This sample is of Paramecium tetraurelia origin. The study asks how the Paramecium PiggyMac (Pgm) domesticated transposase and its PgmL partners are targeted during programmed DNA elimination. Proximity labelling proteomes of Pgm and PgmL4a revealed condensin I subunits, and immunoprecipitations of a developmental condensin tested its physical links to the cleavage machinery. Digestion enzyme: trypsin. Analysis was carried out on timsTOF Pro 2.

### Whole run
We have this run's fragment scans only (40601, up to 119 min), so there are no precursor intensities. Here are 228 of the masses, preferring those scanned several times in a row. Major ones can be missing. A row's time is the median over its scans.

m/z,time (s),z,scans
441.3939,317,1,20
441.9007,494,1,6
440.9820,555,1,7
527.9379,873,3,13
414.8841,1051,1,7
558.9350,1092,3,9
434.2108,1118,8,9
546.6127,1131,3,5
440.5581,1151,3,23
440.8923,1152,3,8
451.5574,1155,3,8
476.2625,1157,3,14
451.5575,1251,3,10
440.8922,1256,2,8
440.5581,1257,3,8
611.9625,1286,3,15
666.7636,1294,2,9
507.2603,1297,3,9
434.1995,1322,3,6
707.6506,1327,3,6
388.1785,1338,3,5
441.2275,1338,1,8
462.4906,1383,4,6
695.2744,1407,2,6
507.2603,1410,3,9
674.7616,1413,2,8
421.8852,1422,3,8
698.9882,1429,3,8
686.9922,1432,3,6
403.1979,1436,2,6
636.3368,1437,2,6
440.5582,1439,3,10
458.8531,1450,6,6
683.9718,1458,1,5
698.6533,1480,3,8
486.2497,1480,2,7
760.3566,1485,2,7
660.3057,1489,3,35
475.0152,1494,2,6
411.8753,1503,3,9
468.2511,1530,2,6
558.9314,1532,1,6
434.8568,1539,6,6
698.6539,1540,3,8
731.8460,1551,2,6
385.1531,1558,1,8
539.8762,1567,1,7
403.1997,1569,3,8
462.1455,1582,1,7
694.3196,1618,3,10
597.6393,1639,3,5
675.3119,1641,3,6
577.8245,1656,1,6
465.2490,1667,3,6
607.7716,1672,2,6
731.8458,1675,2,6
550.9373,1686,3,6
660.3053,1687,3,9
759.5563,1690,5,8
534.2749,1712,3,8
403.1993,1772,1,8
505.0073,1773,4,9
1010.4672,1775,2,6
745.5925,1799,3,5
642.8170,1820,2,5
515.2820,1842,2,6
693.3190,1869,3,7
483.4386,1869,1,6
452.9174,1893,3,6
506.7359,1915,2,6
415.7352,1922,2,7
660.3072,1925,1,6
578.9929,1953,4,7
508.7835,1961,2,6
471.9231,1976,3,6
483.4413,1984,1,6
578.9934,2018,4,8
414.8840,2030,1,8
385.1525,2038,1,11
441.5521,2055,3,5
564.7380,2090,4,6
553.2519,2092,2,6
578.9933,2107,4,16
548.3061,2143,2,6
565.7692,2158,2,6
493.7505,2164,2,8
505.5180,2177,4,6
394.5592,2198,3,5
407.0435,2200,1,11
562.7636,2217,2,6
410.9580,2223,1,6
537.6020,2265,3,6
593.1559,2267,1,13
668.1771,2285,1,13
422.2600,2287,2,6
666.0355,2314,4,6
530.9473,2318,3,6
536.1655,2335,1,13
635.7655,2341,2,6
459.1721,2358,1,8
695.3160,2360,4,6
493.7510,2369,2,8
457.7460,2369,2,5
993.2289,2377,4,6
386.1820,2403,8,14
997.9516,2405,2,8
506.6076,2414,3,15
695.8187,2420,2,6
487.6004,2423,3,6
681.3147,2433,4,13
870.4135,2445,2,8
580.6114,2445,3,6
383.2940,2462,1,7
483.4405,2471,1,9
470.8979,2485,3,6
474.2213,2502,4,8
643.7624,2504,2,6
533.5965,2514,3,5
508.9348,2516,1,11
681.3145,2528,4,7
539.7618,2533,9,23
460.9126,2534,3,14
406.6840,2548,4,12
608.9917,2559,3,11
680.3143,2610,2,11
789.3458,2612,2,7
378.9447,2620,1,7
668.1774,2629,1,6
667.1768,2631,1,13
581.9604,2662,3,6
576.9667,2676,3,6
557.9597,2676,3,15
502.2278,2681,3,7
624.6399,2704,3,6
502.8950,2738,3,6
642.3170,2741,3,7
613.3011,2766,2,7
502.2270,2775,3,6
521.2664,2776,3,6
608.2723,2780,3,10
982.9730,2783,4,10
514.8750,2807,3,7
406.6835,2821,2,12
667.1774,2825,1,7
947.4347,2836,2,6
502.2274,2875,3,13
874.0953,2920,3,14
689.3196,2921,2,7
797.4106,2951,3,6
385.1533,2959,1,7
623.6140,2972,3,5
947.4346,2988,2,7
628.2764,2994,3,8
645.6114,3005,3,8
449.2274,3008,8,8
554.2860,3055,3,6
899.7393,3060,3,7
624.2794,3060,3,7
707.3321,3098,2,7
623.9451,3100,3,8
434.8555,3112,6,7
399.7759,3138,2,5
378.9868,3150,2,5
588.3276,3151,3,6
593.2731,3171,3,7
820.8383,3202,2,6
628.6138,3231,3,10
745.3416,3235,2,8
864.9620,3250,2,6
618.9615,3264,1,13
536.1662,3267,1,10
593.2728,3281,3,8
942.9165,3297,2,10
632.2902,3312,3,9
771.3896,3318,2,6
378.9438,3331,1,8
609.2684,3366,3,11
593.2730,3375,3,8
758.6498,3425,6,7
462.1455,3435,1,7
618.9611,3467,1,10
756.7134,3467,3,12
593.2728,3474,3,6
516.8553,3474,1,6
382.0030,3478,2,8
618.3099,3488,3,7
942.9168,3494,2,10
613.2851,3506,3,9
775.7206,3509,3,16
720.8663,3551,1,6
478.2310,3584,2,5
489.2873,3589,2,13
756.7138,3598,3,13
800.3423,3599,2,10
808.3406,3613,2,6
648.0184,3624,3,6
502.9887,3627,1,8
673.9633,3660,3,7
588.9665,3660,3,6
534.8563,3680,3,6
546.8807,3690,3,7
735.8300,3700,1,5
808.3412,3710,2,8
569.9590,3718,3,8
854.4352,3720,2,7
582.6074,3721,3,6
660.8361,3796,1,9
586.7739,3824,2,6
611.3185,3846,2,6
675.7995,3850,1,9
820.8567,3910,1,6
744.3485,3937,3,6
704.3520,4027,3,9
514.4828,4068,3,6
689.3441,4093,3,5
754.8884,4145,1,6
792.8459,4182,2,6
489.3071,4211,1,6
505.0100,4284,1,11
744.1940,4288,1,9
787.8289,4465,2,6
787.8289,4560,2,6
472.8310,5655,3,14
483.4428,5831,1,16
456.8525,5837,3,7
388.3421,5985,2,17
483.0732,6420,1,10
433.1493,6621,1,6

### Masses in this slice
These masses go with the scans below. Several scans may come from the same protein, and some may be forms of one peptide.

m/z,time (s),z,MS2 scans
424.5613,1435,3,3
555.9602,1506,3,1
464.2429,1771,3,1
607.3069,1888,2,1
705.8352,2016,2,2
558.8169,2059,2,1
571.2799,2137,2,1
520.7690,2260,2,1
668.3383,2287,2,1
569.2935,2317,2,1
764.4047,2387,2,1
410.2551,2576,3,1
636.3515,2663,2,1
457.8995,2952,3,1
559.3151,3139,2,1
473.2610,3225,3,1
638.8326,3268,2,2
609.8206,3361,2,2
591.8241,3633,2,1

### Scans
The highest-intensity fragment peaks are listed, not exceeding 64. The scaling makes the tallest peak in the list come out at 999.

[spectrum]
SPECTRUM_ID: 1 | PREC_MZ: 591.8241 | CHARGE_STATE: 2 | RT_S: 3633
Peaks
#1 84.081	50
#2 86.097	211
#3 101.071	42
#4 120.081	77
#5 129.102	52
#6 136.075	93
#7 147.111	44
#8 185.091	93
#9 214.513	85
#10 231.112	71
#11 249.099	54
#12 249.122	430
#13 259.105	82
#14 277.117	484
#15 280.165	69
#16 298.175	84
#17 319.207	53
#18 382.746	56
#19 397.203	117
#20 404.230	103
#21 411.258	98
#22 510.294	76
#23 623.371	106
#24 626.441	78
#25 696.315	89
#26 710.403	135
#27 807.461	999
Identified fragments: y1 147.111; y3 397.203; y4 510.294; y5 623.371; y6 710.403; y7 807.461; y7²⁺ 404.230; b2 277.117; y1-H2O 129.102; b2-H2O 259.105; a2 249.122; PS internal 185.091; PSI-H2O internal 280.165; PSI internal 298.175; PSII internal 411.258; imm K-NH3 84.081; imm L/I 86.097; imm F 120.081; imm Y 136.075
Best match: EFVPSIIYSK (0.99)
Source protein: AB hydrolase-1 domain-containing protein (GSPATT00001923001, A0D765)

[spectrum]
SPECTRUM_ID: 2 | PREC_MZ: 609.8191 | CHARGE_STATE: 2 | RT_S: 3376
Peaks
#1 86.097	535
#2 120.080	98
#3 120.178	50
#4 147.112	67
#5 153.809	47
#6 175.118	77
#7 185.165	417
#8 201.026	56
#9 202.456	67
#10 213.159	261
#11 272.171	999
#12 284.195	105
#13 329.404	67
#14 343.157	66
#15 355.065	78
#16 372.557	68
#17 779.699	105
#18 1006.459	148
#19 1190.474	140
Identified fragments: y1 175.118; y2 272.171; b2 213.159; b3 284.195; a2 185.165; imm L/I 86.097; imm F 120.080
Best match: VIALQC(cam)FDPR (0.90)
Source protein: START domain-containing protein (GSPATT00018077001, A0DL43)

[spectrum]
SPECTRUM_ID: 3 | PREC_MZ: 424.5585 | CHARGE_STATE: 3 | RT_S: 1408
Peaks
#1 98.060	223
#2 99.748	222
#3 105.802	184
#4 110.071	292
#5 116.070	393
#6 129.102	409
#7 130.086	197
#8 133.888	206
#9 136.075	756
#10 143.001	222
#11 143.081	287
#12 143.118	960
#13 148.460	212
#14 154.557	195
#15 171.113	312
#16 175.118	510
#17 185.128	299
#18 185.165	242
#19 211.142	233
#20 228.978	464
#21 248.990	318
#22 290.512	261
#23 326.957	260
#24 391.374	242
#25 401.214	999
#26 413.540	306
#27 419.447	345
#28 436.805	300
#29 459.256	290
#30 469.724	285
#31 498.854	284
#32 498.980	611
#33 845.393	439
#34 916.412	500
Identified fragments: y1 175.118; y3 401.214; y7 845.393; b2 171.113; a2 143.118; imm H 110.071; imm Y 136.075
Best match: VALAAGSYHPER as its M+1 isotope (0.70)
Source protein: AB hydrolase-1 domain-containing protein (GSPATT00001923001, A0D765), if the peptide is right

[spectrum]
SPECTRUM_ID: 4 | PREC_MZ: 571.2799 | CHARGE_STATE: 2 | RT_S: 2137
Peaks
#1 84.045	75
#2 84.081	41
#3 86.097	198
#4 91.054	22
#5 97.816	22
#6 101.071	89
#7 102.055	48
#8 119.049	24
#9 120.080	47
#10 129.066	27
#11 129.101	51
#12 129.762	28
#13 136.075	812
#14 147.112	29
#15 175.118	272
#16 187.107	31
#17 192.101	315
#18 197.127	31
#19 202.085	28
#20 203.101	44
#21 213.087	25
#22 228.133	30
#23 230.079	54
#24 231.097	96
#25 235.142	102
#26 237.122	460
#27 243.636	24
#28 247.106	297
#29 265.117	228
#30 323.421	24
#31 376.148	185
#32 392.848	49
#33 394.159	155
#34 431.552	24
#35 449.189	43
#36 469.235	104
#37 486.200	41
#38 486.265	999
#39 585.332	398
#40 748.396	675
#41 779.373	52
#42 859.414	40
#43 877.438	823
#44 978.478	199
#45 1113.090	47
Identified fragments: y1 175.118; y4 486.265; y4²⁺ 243.636; y5 585.332; y6 748.396; y7 877.438; y8 978.478; b2 265.117; b3 394.159; y4-NH3 469.235; b2-H2O 247.106; b3-H2O 376.148; a2 237.122; VP internal 197.127; TE-CO internal 203.101; TE-H2O internal 213.087; TE internal 231.097; imm E-H2O 84.045; imm E 102.055; imm Y 136.075
Best match: YTEYVPVDR (0.99)
Source protein: a variant or close relative of Chromosome undetermined scaffold_82, whole genome shotgun sequence (EPI18, Q3SDE9)

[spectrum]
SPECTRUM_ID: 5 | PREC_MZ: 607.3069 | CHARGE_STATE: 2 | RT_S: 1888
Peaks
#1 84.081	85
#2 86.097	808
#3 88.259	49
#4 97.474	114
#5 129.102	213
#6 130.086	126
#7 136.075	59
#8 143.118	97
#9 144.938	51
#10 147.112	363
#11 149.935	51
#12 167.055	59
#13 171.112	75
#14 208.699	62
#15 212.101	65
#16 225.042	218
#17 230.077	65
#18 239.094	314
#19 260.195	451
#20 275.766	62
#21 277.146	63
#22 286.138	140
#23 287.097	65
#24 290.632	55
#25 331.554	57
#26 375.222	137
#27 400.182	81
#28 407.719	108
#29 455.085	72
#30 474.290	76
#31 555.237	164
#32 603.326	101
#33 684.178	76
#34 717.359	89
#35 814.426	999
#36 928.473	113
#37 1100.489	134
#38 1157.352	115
Identified fragments: y1 147.112; y2 260.195; y3 375.222; y4 474.290; y5 603.326; y7 814.426; y7²⁺ 407.719; y8 928.473; b2 171.112; b3 286.138; b4 400.182; y1-H2O 129.102; y1-NH3 130.086; a2 143.118; NP internal 212.101; DN internal 230.077; GDN internal 287.097; PNEVD internal 555.237; imm K-NH3 84.081; imm L/I 86.097
Best match: LGDNPNEVDIK (0.99)
Source protein: Uncharacterized protein (GSPATT00013286001, A0D453)

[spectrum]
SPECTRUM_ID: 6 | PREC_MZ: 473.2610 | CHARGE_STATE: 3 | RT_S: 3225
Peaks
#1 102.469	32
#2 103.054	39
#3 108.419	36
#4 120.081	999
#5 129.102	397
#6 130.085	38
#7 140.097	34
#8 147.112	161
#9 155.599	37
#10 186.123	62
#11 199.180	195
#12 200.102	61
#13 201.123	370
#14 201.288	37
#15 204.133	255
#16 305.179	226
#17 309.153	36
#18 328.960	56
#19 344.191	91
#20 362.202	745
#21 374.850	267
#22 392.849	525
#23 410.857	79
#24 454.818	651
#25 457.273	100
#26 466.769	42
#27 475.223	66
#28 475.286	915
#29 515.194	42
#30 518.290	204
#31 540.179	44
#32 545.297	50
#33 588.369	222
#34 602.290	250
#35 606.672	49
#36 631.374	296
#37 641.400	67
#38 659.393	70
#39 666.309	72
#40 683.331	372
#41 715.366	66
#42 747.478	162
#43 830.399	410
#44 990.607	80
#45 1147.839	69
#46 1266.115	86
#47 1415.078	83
Identified fragments: y1 147.112; y2 204.133; y3 305.179; y4 362.202; y5 475.286; y6 588.369; b6 683.331; b7 830.399; y1-H2O 129.102; y1-NH3 130.085; y2-H2O 186.123; y4-H2O 344.191; y5-H2O 457.273; b6-NH3 666.309; a2 201.123; imm F 120.081
Best match: DIKPDNFLIGTGK (0.99)
Source protein: Casein kinase I (GSPATT00037129001, A0CC28)

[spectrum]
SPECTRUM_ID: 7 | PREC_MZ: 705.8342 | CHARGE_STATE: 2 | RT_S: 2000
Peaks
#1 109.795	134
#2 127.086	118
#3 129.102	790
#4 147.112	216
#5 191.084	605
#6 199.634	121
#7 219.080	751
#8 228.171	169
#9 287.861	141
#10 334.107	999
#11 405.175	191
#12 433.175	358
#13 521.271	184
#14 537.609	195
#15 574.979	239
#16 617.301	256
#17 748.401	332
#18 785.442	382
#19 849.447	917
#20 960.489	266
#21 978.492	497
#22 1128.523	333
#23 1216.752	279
Identified fragments: y1 147.112; y4 521.271; y7 748.401; y8 849.447; y9 978.492; b2 219.080; b3 334.107; b4 433.175; y1-H2O 129.102; y9-H2O 960.489; a2 191.084
Best match: M(ox)ADVETGAVM(ox)NLK (0.99)
Source protein: Transmembrane protein (GSPATT00016990001, A0DHT6)

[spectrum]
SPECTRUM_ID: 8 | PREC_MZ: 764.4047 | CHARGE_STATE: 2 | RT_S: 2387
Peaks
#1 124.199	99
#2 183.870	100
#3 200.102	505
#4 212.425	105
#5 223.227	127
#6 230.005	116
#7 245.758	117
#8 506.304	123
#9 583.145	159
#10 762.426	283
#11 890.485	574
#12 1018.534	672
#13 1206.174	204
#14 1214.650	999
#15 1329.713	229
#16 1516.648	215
Identified fragments: y4 506.304; y6 762.426; y7 890.485; y8 1018.534; y10 1214.650; b2 200.102
Best match: AQNPVQQQQFAIR (0.99)
Source protein: Uncharacterized protein (GSPATT00013286001, A0D453)

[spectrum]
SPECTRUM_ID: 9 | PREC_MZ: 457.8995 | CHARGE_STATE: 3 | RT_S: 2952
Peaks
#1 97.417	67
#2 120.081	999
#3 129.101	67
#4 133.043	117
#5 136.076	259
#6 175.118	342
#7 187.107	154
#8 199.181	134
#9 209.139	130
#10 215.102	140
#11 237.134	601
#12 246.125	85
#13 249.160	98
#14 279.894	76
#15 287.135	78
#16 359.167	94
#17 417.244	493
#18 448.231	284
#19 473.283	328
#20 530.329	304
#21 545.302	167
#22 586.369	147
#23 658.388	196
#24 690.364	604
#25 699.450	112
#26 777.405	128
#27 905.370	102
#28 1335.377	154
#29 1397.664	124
Identified fragments: y1 175.118; y3 417.244; y4 530.329; y5 690.364; b2 237.134; b4 448.231; y2-NH3 287.135; a2 209.139; imm F 120.081; imm C(cam) 133.043
Best match: HVPNFSC(cam)LIER (0.99)
Source protein: Transmembrane protein (GSPATT00016990001, A0DHT6)

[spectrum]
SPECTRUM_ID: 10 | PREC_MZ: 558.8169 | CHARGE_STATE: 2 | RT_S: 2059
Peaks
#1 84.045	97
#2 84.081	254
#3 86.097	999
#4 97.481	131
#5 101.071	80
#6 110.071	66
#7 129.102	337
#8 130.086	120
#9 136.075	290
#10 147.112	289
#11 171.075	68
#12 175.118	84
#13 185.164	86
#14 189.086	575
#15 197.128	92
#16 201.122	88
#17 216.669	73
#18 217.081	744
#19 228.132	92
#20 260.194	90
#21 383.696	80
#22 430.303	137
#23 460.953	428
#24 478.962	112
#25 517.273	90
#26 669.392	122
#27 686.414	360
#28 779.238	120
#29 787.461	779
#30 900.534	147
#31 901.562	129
Identified fragments: y1 147.112; y2 260.194; y4 430.303; y6 686.414; y7 787.461; y8 900.534; b2 217.081; y1-H2O 129.102; y1-NH3 130.086; y6-NH3 669.392; a2 189.086; QV internal 228.132; imm E-H2O 84.045; imm K-NH3 84.081; imm L/I 86.097; imm Q 101.071
Best match: SELTQQVALK (0.99)
Source protein: Uncharacterized protein (GSPATT00032501001, A0BVT2)

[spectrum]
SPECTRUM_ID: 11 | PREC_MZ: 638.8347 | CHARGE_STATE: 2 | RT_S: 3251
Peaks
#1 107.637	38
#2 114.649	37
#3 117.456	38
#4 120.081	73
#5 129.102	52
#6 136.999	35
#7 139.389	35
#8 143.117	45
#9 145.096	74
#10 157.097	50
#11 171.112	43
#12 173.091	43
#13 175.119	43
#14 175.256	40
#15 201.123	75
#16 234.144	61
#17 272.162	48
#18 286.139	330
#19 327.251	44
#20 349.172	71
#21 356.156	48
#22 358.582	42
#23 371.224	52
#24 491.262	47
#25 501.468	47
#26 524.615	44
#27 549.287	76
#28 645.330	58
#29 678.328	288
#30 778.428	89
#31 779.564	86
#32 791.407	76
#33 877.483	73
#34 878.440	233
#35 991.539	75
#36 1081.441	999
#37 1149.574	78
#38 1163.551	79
Identified fragments: y2 234.144; y3 349.172; y5 549.287; y6 678.328; y7 791.407; y8 878.440; y9 991.539; b2 171.112; b3 286.139; y1-H2O 129.102; a2 143.117
Best match: LGDLSIESIDSK (0.99)
Source protein: Ataxin-3 homolog (GSPATT00013678001, A0D5B3)

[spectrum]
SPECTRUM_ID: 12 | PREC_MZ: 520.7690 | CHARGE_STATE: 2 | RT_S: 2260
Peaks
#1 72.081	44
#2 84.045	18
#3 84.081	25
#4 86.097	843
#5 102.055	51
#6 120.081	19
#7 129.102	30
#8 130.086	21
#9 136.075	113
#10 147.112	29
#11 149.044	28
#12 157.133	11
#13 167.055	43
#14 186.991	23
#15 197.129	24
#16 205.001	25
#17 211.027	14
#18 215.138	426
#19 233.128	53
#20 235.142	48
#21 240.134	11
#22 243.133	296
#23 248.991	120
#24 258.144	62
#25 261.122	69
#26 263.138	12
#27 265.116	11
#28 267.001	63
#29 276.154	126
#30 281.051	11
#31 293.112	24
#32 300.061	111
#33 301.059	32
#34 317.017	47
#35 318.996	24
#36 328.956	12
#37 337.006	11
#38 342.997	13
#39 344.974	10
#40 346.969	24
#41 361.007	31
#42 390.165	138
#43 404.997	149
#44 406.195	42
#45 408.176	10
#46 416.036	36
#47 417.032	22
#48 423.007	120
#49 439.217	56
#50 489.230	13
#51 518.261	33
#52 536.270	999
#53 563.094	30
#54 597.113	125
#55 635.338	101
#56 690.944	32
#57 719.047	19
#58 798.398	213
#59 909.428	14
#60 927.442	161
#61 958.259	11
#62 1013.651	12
Identified fragments: y1 147.112; y2 276.154; y3 439.217; y4 536.270; y5 635.338; y6 798.398; y7 927.442; b2 243.133; b3 406.195; y1-H2O 129.102; y1-NH3 130.086; y2-H2O 258.144; y4-H2O 518.261; y7-H2O 909.428; a2 215.138; VP internal 197.129; PY-CO internal 233.128; YV-CO internal 235.142; PY internal 261.122; YV internal 263.138; EY-CO internal 265.116; EY internal 293.112; PYE internal 390.165; EYVP internal 489.230; imm V 72.081; imm E-H2O 84.045; imm K-NH3 84.081; imm L/I 86.097; imm E 102.055; imm Y 136.075
Best match: IEYVPYEK (0.99)
Source protein: Chromosome undetermined scaffold_82, whole genome shotgun sequence (EPI18, Q3SDE9)

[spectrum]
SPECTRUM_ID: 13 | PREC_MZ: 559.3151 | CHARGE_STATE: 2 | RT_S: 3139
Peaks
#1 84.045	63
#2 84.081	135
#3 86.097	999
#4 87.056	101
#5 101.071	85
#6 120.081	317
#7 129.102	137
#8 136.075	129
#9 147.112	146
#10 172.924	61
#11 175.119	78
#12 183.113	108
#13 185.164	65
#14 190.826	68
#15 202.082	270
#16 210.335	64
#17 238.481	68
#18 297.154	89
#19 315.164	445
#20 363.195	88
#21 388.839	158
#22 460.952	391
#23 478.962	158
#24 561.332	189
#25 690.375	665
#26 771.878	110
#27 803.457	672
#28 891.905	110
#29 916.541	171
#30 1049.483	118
Identified fragments: y1 175.119; y3 363.195; y5 561.332; y6 690.375; y7 803.457; y8 916.541; b2 202.082; b3 315.164; b3-H2O 297.154; a1 87.056; imm E-H2O 84.045; imm L/I 86.097
Best match: NSLLEVVSTR (0.99)
Source protein: Uncharacterized protein (GSPATT00004893001, A0BJ03)

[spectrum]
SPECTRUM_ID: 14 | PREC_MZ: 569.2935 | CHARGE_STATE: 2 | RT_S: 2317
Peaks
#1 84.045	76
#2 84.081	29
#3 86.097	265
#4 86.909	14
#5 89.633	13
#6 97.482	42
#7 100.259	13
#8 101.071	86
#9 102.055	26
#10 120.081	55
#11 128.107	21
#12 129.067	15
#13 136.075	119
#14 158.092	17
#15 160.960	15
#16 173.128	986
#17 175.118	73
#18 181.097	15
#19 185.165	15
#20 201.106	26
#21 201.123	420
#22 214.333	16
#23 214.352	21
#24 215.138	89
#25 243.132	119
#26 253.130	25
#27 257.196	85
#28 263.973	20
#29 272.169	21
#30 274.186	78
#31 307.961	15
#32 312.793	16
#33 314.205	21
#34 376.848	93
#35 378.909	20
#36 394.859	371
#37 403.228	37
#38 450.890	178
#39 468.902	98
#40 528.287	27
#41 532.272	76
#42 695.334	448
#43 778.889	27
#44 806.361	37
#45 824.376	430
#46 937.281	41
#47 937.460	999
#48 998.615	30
Identified fragments: y1 175.118; y2 274.186; y3 403.228; y4 532.272; y5 695.334; y6 824.376; y7 937.460; b2 201.123; b3 314.205; y1-NH3 158.092; y6-H2O 806.361; a2 173.128; IE-CO internal 215.138; IE internal 243.132; imm E-H2O 84.045; imm L/I 86.097; imm E 102.055; imm Y 136.075
Best match: TVIEYEEVR (0.50); or TVLEYEEVR (0.50)
Source protein: Chromosome undetermined scaffold_82, whole genome shotgun sequence (EPI18, Q3SDE9)

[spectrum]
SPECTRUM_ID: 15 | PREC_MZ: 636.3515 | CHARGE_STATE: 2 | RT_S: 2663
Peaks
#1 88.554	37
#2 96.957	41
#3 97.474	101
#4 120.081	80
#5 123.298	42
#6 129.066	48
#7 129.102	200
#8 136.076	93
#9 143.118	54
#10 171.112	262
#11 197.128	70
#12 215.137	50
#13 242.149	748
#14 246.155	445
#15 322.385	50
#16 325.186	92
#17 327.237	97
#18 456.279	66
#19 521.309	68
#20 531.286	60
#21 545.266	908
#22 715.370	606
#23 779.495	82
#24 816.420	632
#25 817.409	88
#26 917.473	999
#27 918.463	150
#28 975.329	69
Identified fragments: y2 246.155; y5 545.266; y7 715.370; y8 816.420; y9 917.473; b2 171.112; b3 242.149; b5 456.279; a2 143.118; GA internal 129.066; LT-H2O internal 197.128; LT internal 215.137
Best match: IGALTTGIPSDAR (0.99)
Source protein: Chromosome undetermined scaffold_17, whole genome shotgun sequence (GSPATT00007131001, A0CDQ2)

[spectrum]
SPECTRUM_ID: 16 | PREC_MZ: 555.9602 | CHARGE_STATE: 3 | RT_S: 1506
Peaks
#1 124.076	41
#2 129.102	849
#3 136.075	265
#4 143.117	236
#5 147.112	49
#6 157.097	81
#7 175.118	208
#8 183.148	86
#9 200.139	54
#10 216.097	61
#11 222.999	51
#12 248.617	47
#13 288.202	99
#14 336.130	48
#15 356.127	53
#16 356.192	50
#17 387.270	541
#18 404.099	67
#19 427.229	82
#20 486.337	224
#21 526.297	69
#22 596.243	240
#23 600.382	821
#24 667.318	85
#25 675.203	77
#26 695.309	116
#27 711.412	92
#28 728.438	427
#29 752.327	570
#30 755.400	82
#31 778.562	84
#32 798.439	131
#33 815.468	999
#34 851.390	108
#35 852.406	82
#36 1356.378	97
Identified fragments: y1 175.118; y2 288.202; y3 387.270; y4 486.337; y5 600.382; y6 728.438; y7 815.468; b2 157.097; b7 752.327; b8 851.390; y6-NH3 711.412; y7-NH3 798.439; a2 129.102; SQ internal 216.097
Best match: GVSEHQNVSQNVVLR (0.99)
Source protein: AB hydrolase-1 domain-containing protein (GSPATT00001923001, A0D765)

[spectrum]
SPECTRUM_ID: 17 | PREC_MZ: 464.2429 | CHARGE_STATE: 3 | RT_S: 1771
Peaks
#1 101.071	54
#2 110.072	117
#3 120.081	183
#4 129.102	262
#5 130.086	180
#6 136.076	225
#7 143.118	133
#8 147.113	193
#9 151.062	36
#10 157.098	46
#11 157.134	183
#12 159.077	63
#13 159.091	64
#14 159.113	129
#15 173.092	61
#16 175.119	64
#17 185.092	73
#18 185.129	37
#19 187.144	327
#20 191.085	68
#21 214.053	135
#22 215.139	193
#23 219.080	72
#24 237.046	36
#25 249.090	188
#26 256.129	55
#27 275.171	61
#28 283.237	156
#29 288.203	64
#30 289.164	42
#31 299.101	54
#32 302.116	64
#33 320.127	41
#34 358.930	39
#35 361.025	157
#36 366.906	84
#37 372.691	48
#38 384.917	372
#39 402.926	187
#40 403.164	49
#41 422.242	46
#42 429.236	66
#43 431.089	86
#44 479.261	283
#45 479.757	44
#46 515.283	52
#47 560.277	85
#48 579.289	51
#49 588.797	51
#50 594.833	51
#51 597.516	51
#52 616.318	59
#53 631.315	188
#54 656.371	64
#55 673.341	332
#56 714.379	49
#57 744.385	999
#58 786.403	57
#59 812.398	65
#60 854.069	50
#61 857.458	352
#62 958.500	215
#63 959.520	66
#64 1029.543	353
Identified fragments: y1 147.113; y3 275.171; y4 422.242; y5 479.261; y6 616.318; y7 673.341; y8 744.385; y8²⁺ 372.691; y9 857.458; y9²⁺ 429.236; y10 958.500; y10²⁺ 479.757; y11 1029.543; y11²⁺ 515.283; y12²⁺ 588.797; b2 215.139; y1-H2O 129.102; y1-NH3 130.086; a2 187.144; LA-CO internal 157.134; AT internal 173.092; LA internal 185.129; M(ox)A-CO internal 191.085; M(ox)A internal 219.080; TM(ox) internal 249.090; TM(ox)A-H2O internal 302.116; TM(ox)A internal 320.127; imm H 110.072; imm F 120.081
Best match: ITM(ox)ATLAGHGFGAK (0.99)
Source protein: AB hydrolase-1 domain-containing protein (GSPATT00001923001, A0D765)

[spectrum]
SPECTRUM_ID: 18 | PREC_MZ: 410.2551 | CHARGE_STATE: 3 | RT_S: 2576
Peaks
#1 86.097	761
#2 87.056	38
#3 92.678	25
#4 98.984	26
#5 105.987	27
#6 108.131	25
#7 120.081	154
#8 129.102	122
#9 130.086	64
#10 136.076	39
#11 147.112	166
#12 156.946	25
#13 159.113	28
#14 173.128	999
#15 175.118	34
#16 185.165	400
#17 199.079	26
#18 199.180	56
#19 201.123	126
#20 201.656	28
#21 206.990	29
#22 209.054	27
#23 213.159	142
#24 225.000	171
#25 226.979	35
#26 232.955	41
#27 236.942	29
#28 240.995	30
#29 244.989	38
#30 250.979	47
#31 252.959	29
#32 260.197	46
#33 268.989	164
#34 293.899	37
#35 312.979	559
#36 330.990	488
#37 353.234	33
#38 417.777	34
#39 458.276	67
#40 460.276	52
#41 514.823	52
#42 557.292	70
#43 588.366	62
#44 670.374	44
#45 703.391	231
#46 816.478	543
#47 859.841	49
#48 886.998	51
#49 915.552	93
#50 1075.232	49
Identified fragments: y1 147.112; y2 260.197; y4 460.276; y5 588.366; y6 703.391; y7 816.478; y8 915.552; y8²⁺ 458.276; y9²⁺ 514.823; b2 201.123; y1-H2O 129.102; y1-NH3 130.086; a2 173.128; IV-CO internal 185.165; IV internal 213.159; imm L/I 86.097
Best match: SLIVLDKEAIK (0.99)
Source protein: Uncharacterized protein (GSPATT00013286001, A0D453)

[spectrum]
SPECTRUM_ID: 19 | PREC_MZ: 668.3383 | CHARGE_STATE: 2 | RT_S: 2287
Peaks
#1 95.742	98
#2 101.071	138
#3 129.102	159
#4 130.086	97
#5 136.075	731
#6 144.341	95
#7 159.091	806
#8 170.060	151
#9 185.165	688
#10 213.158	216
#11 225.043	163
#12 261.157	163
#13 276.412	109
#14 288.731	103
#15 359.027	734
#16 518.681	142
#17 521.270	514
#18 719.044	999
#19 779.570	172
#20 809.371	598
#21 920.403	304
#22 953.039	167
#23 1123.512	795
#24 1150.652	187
Identified fragments: y2 261.157; y4 521.270; y7 809.371; y9 1123.512; b2 213.158; y1-H2O 129.102; y1-NH3 130.086; y8-NH3 920.403; a2 185.165; imm Q 101.071; imm Y 136.075; imm W 159.091
Best match: IVWQSSNPYNK (0.90)
Source protein: Transmembrane protein (GSPATT00016990001, A0DHT6)

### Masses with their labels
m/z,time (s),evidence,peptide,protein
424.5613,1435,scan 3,VALAAGSYHPER as its M+1 isotope (uncertain),"AB hydrolase-1 domain-containing protein (A0D765), if the peptide is right"
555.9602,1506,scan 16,GVSEHQNVSQNVVLR,AB hydrolase-1 domain-containing protein (A0D765)
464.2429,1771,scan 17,ITM(ox)ATLAGHGFGAK,AB hydrolase-1 domain-containing protein (A0D765)
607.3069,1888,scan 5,LGDNPNEVDIK,Uncharacterized protein (A0D453)
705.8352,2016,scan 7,M(ox)ADVETGAVM(ox)NLK,Transmembrane protein (A0DHT6)
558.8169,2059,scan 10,SELTQQVALK,Uncharacterized protein (A0BVT2)
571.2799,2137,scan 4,YTEYVPVDR,a variant or close relative of EPI18
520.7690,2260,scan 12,IEYVPYEK,EPI18
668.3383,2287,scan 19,IVWQSSNPYNK,Transmembrane protein (A0DHT6)
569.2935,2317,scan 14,TVIEYEEVR (I or L uncertain),EPI18
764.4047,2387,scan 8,AQNPVQQQQFAIR,Uncharacterized protein (A0D453)
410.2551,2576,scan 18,SLIVLDKEAIK,Uncharacterized protein (A0D453)
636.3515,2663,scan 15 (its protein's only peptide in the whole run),IGALTTGIPSDAR,"Chromosome undetermined scaffold_17, whole genome shotgun sequence (A0CDQ2) (rests on one peptide)"
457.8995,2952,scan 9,HVPNFSC(cam)LIER,Transmembrane protein (A0DHT6)
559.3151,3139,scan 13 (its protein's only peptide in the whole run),NSLLEVVSTR,Uncharacterized protein (A0BJ03) (rests on one peptide)
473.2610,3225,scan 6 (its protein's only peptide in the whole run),DIKPDNFLIGTGK,Casein kinase I (A0CC28) (rests on one peptide)
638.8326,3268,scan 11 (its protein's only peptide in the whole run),LGDLSIESIDSK,Ataxin-3 homolog (A0D5B3) (rests on one peptide)
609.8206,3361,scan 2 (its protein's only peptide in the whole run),VIALQC(cam)FDPR,START domain-containing protein (A0DL43) (rests on one peptide)
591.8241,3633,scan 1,EFVPSIIYSK,AB hydrolase-1 domain-containing protein (A0D765)

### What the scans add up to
- Scans 1, 16 and 17: 3 peptides of AB hydrolase-1 domain-containing protein (GSPATT00001923001, A0D765). These scans cover residues 18-32, 111-124 and 328-337 of its 370 residues. Scan 3 may belong here too.
- Scans 4, 12 and 14: 3 peptides of Chromosome undetermined scaffold_82, whole genome shotgun sequence (EPI18, Q3SDE9) or of its close relatives.
- Scans 5, 8 and 18: 3 peptides of Uncharacterized protein (GSPATT00013286001, A0D453). These scans cover residues 19-29, 261-271 and 310-322 of its 548 residues.
- Scans 7, 9 and 19: 3 peptides of Transmembrane protein (GSPATT00016990001, A0DHT6). These scans cover residues 21-31, 79-89 and 210-222 of its 277 residues.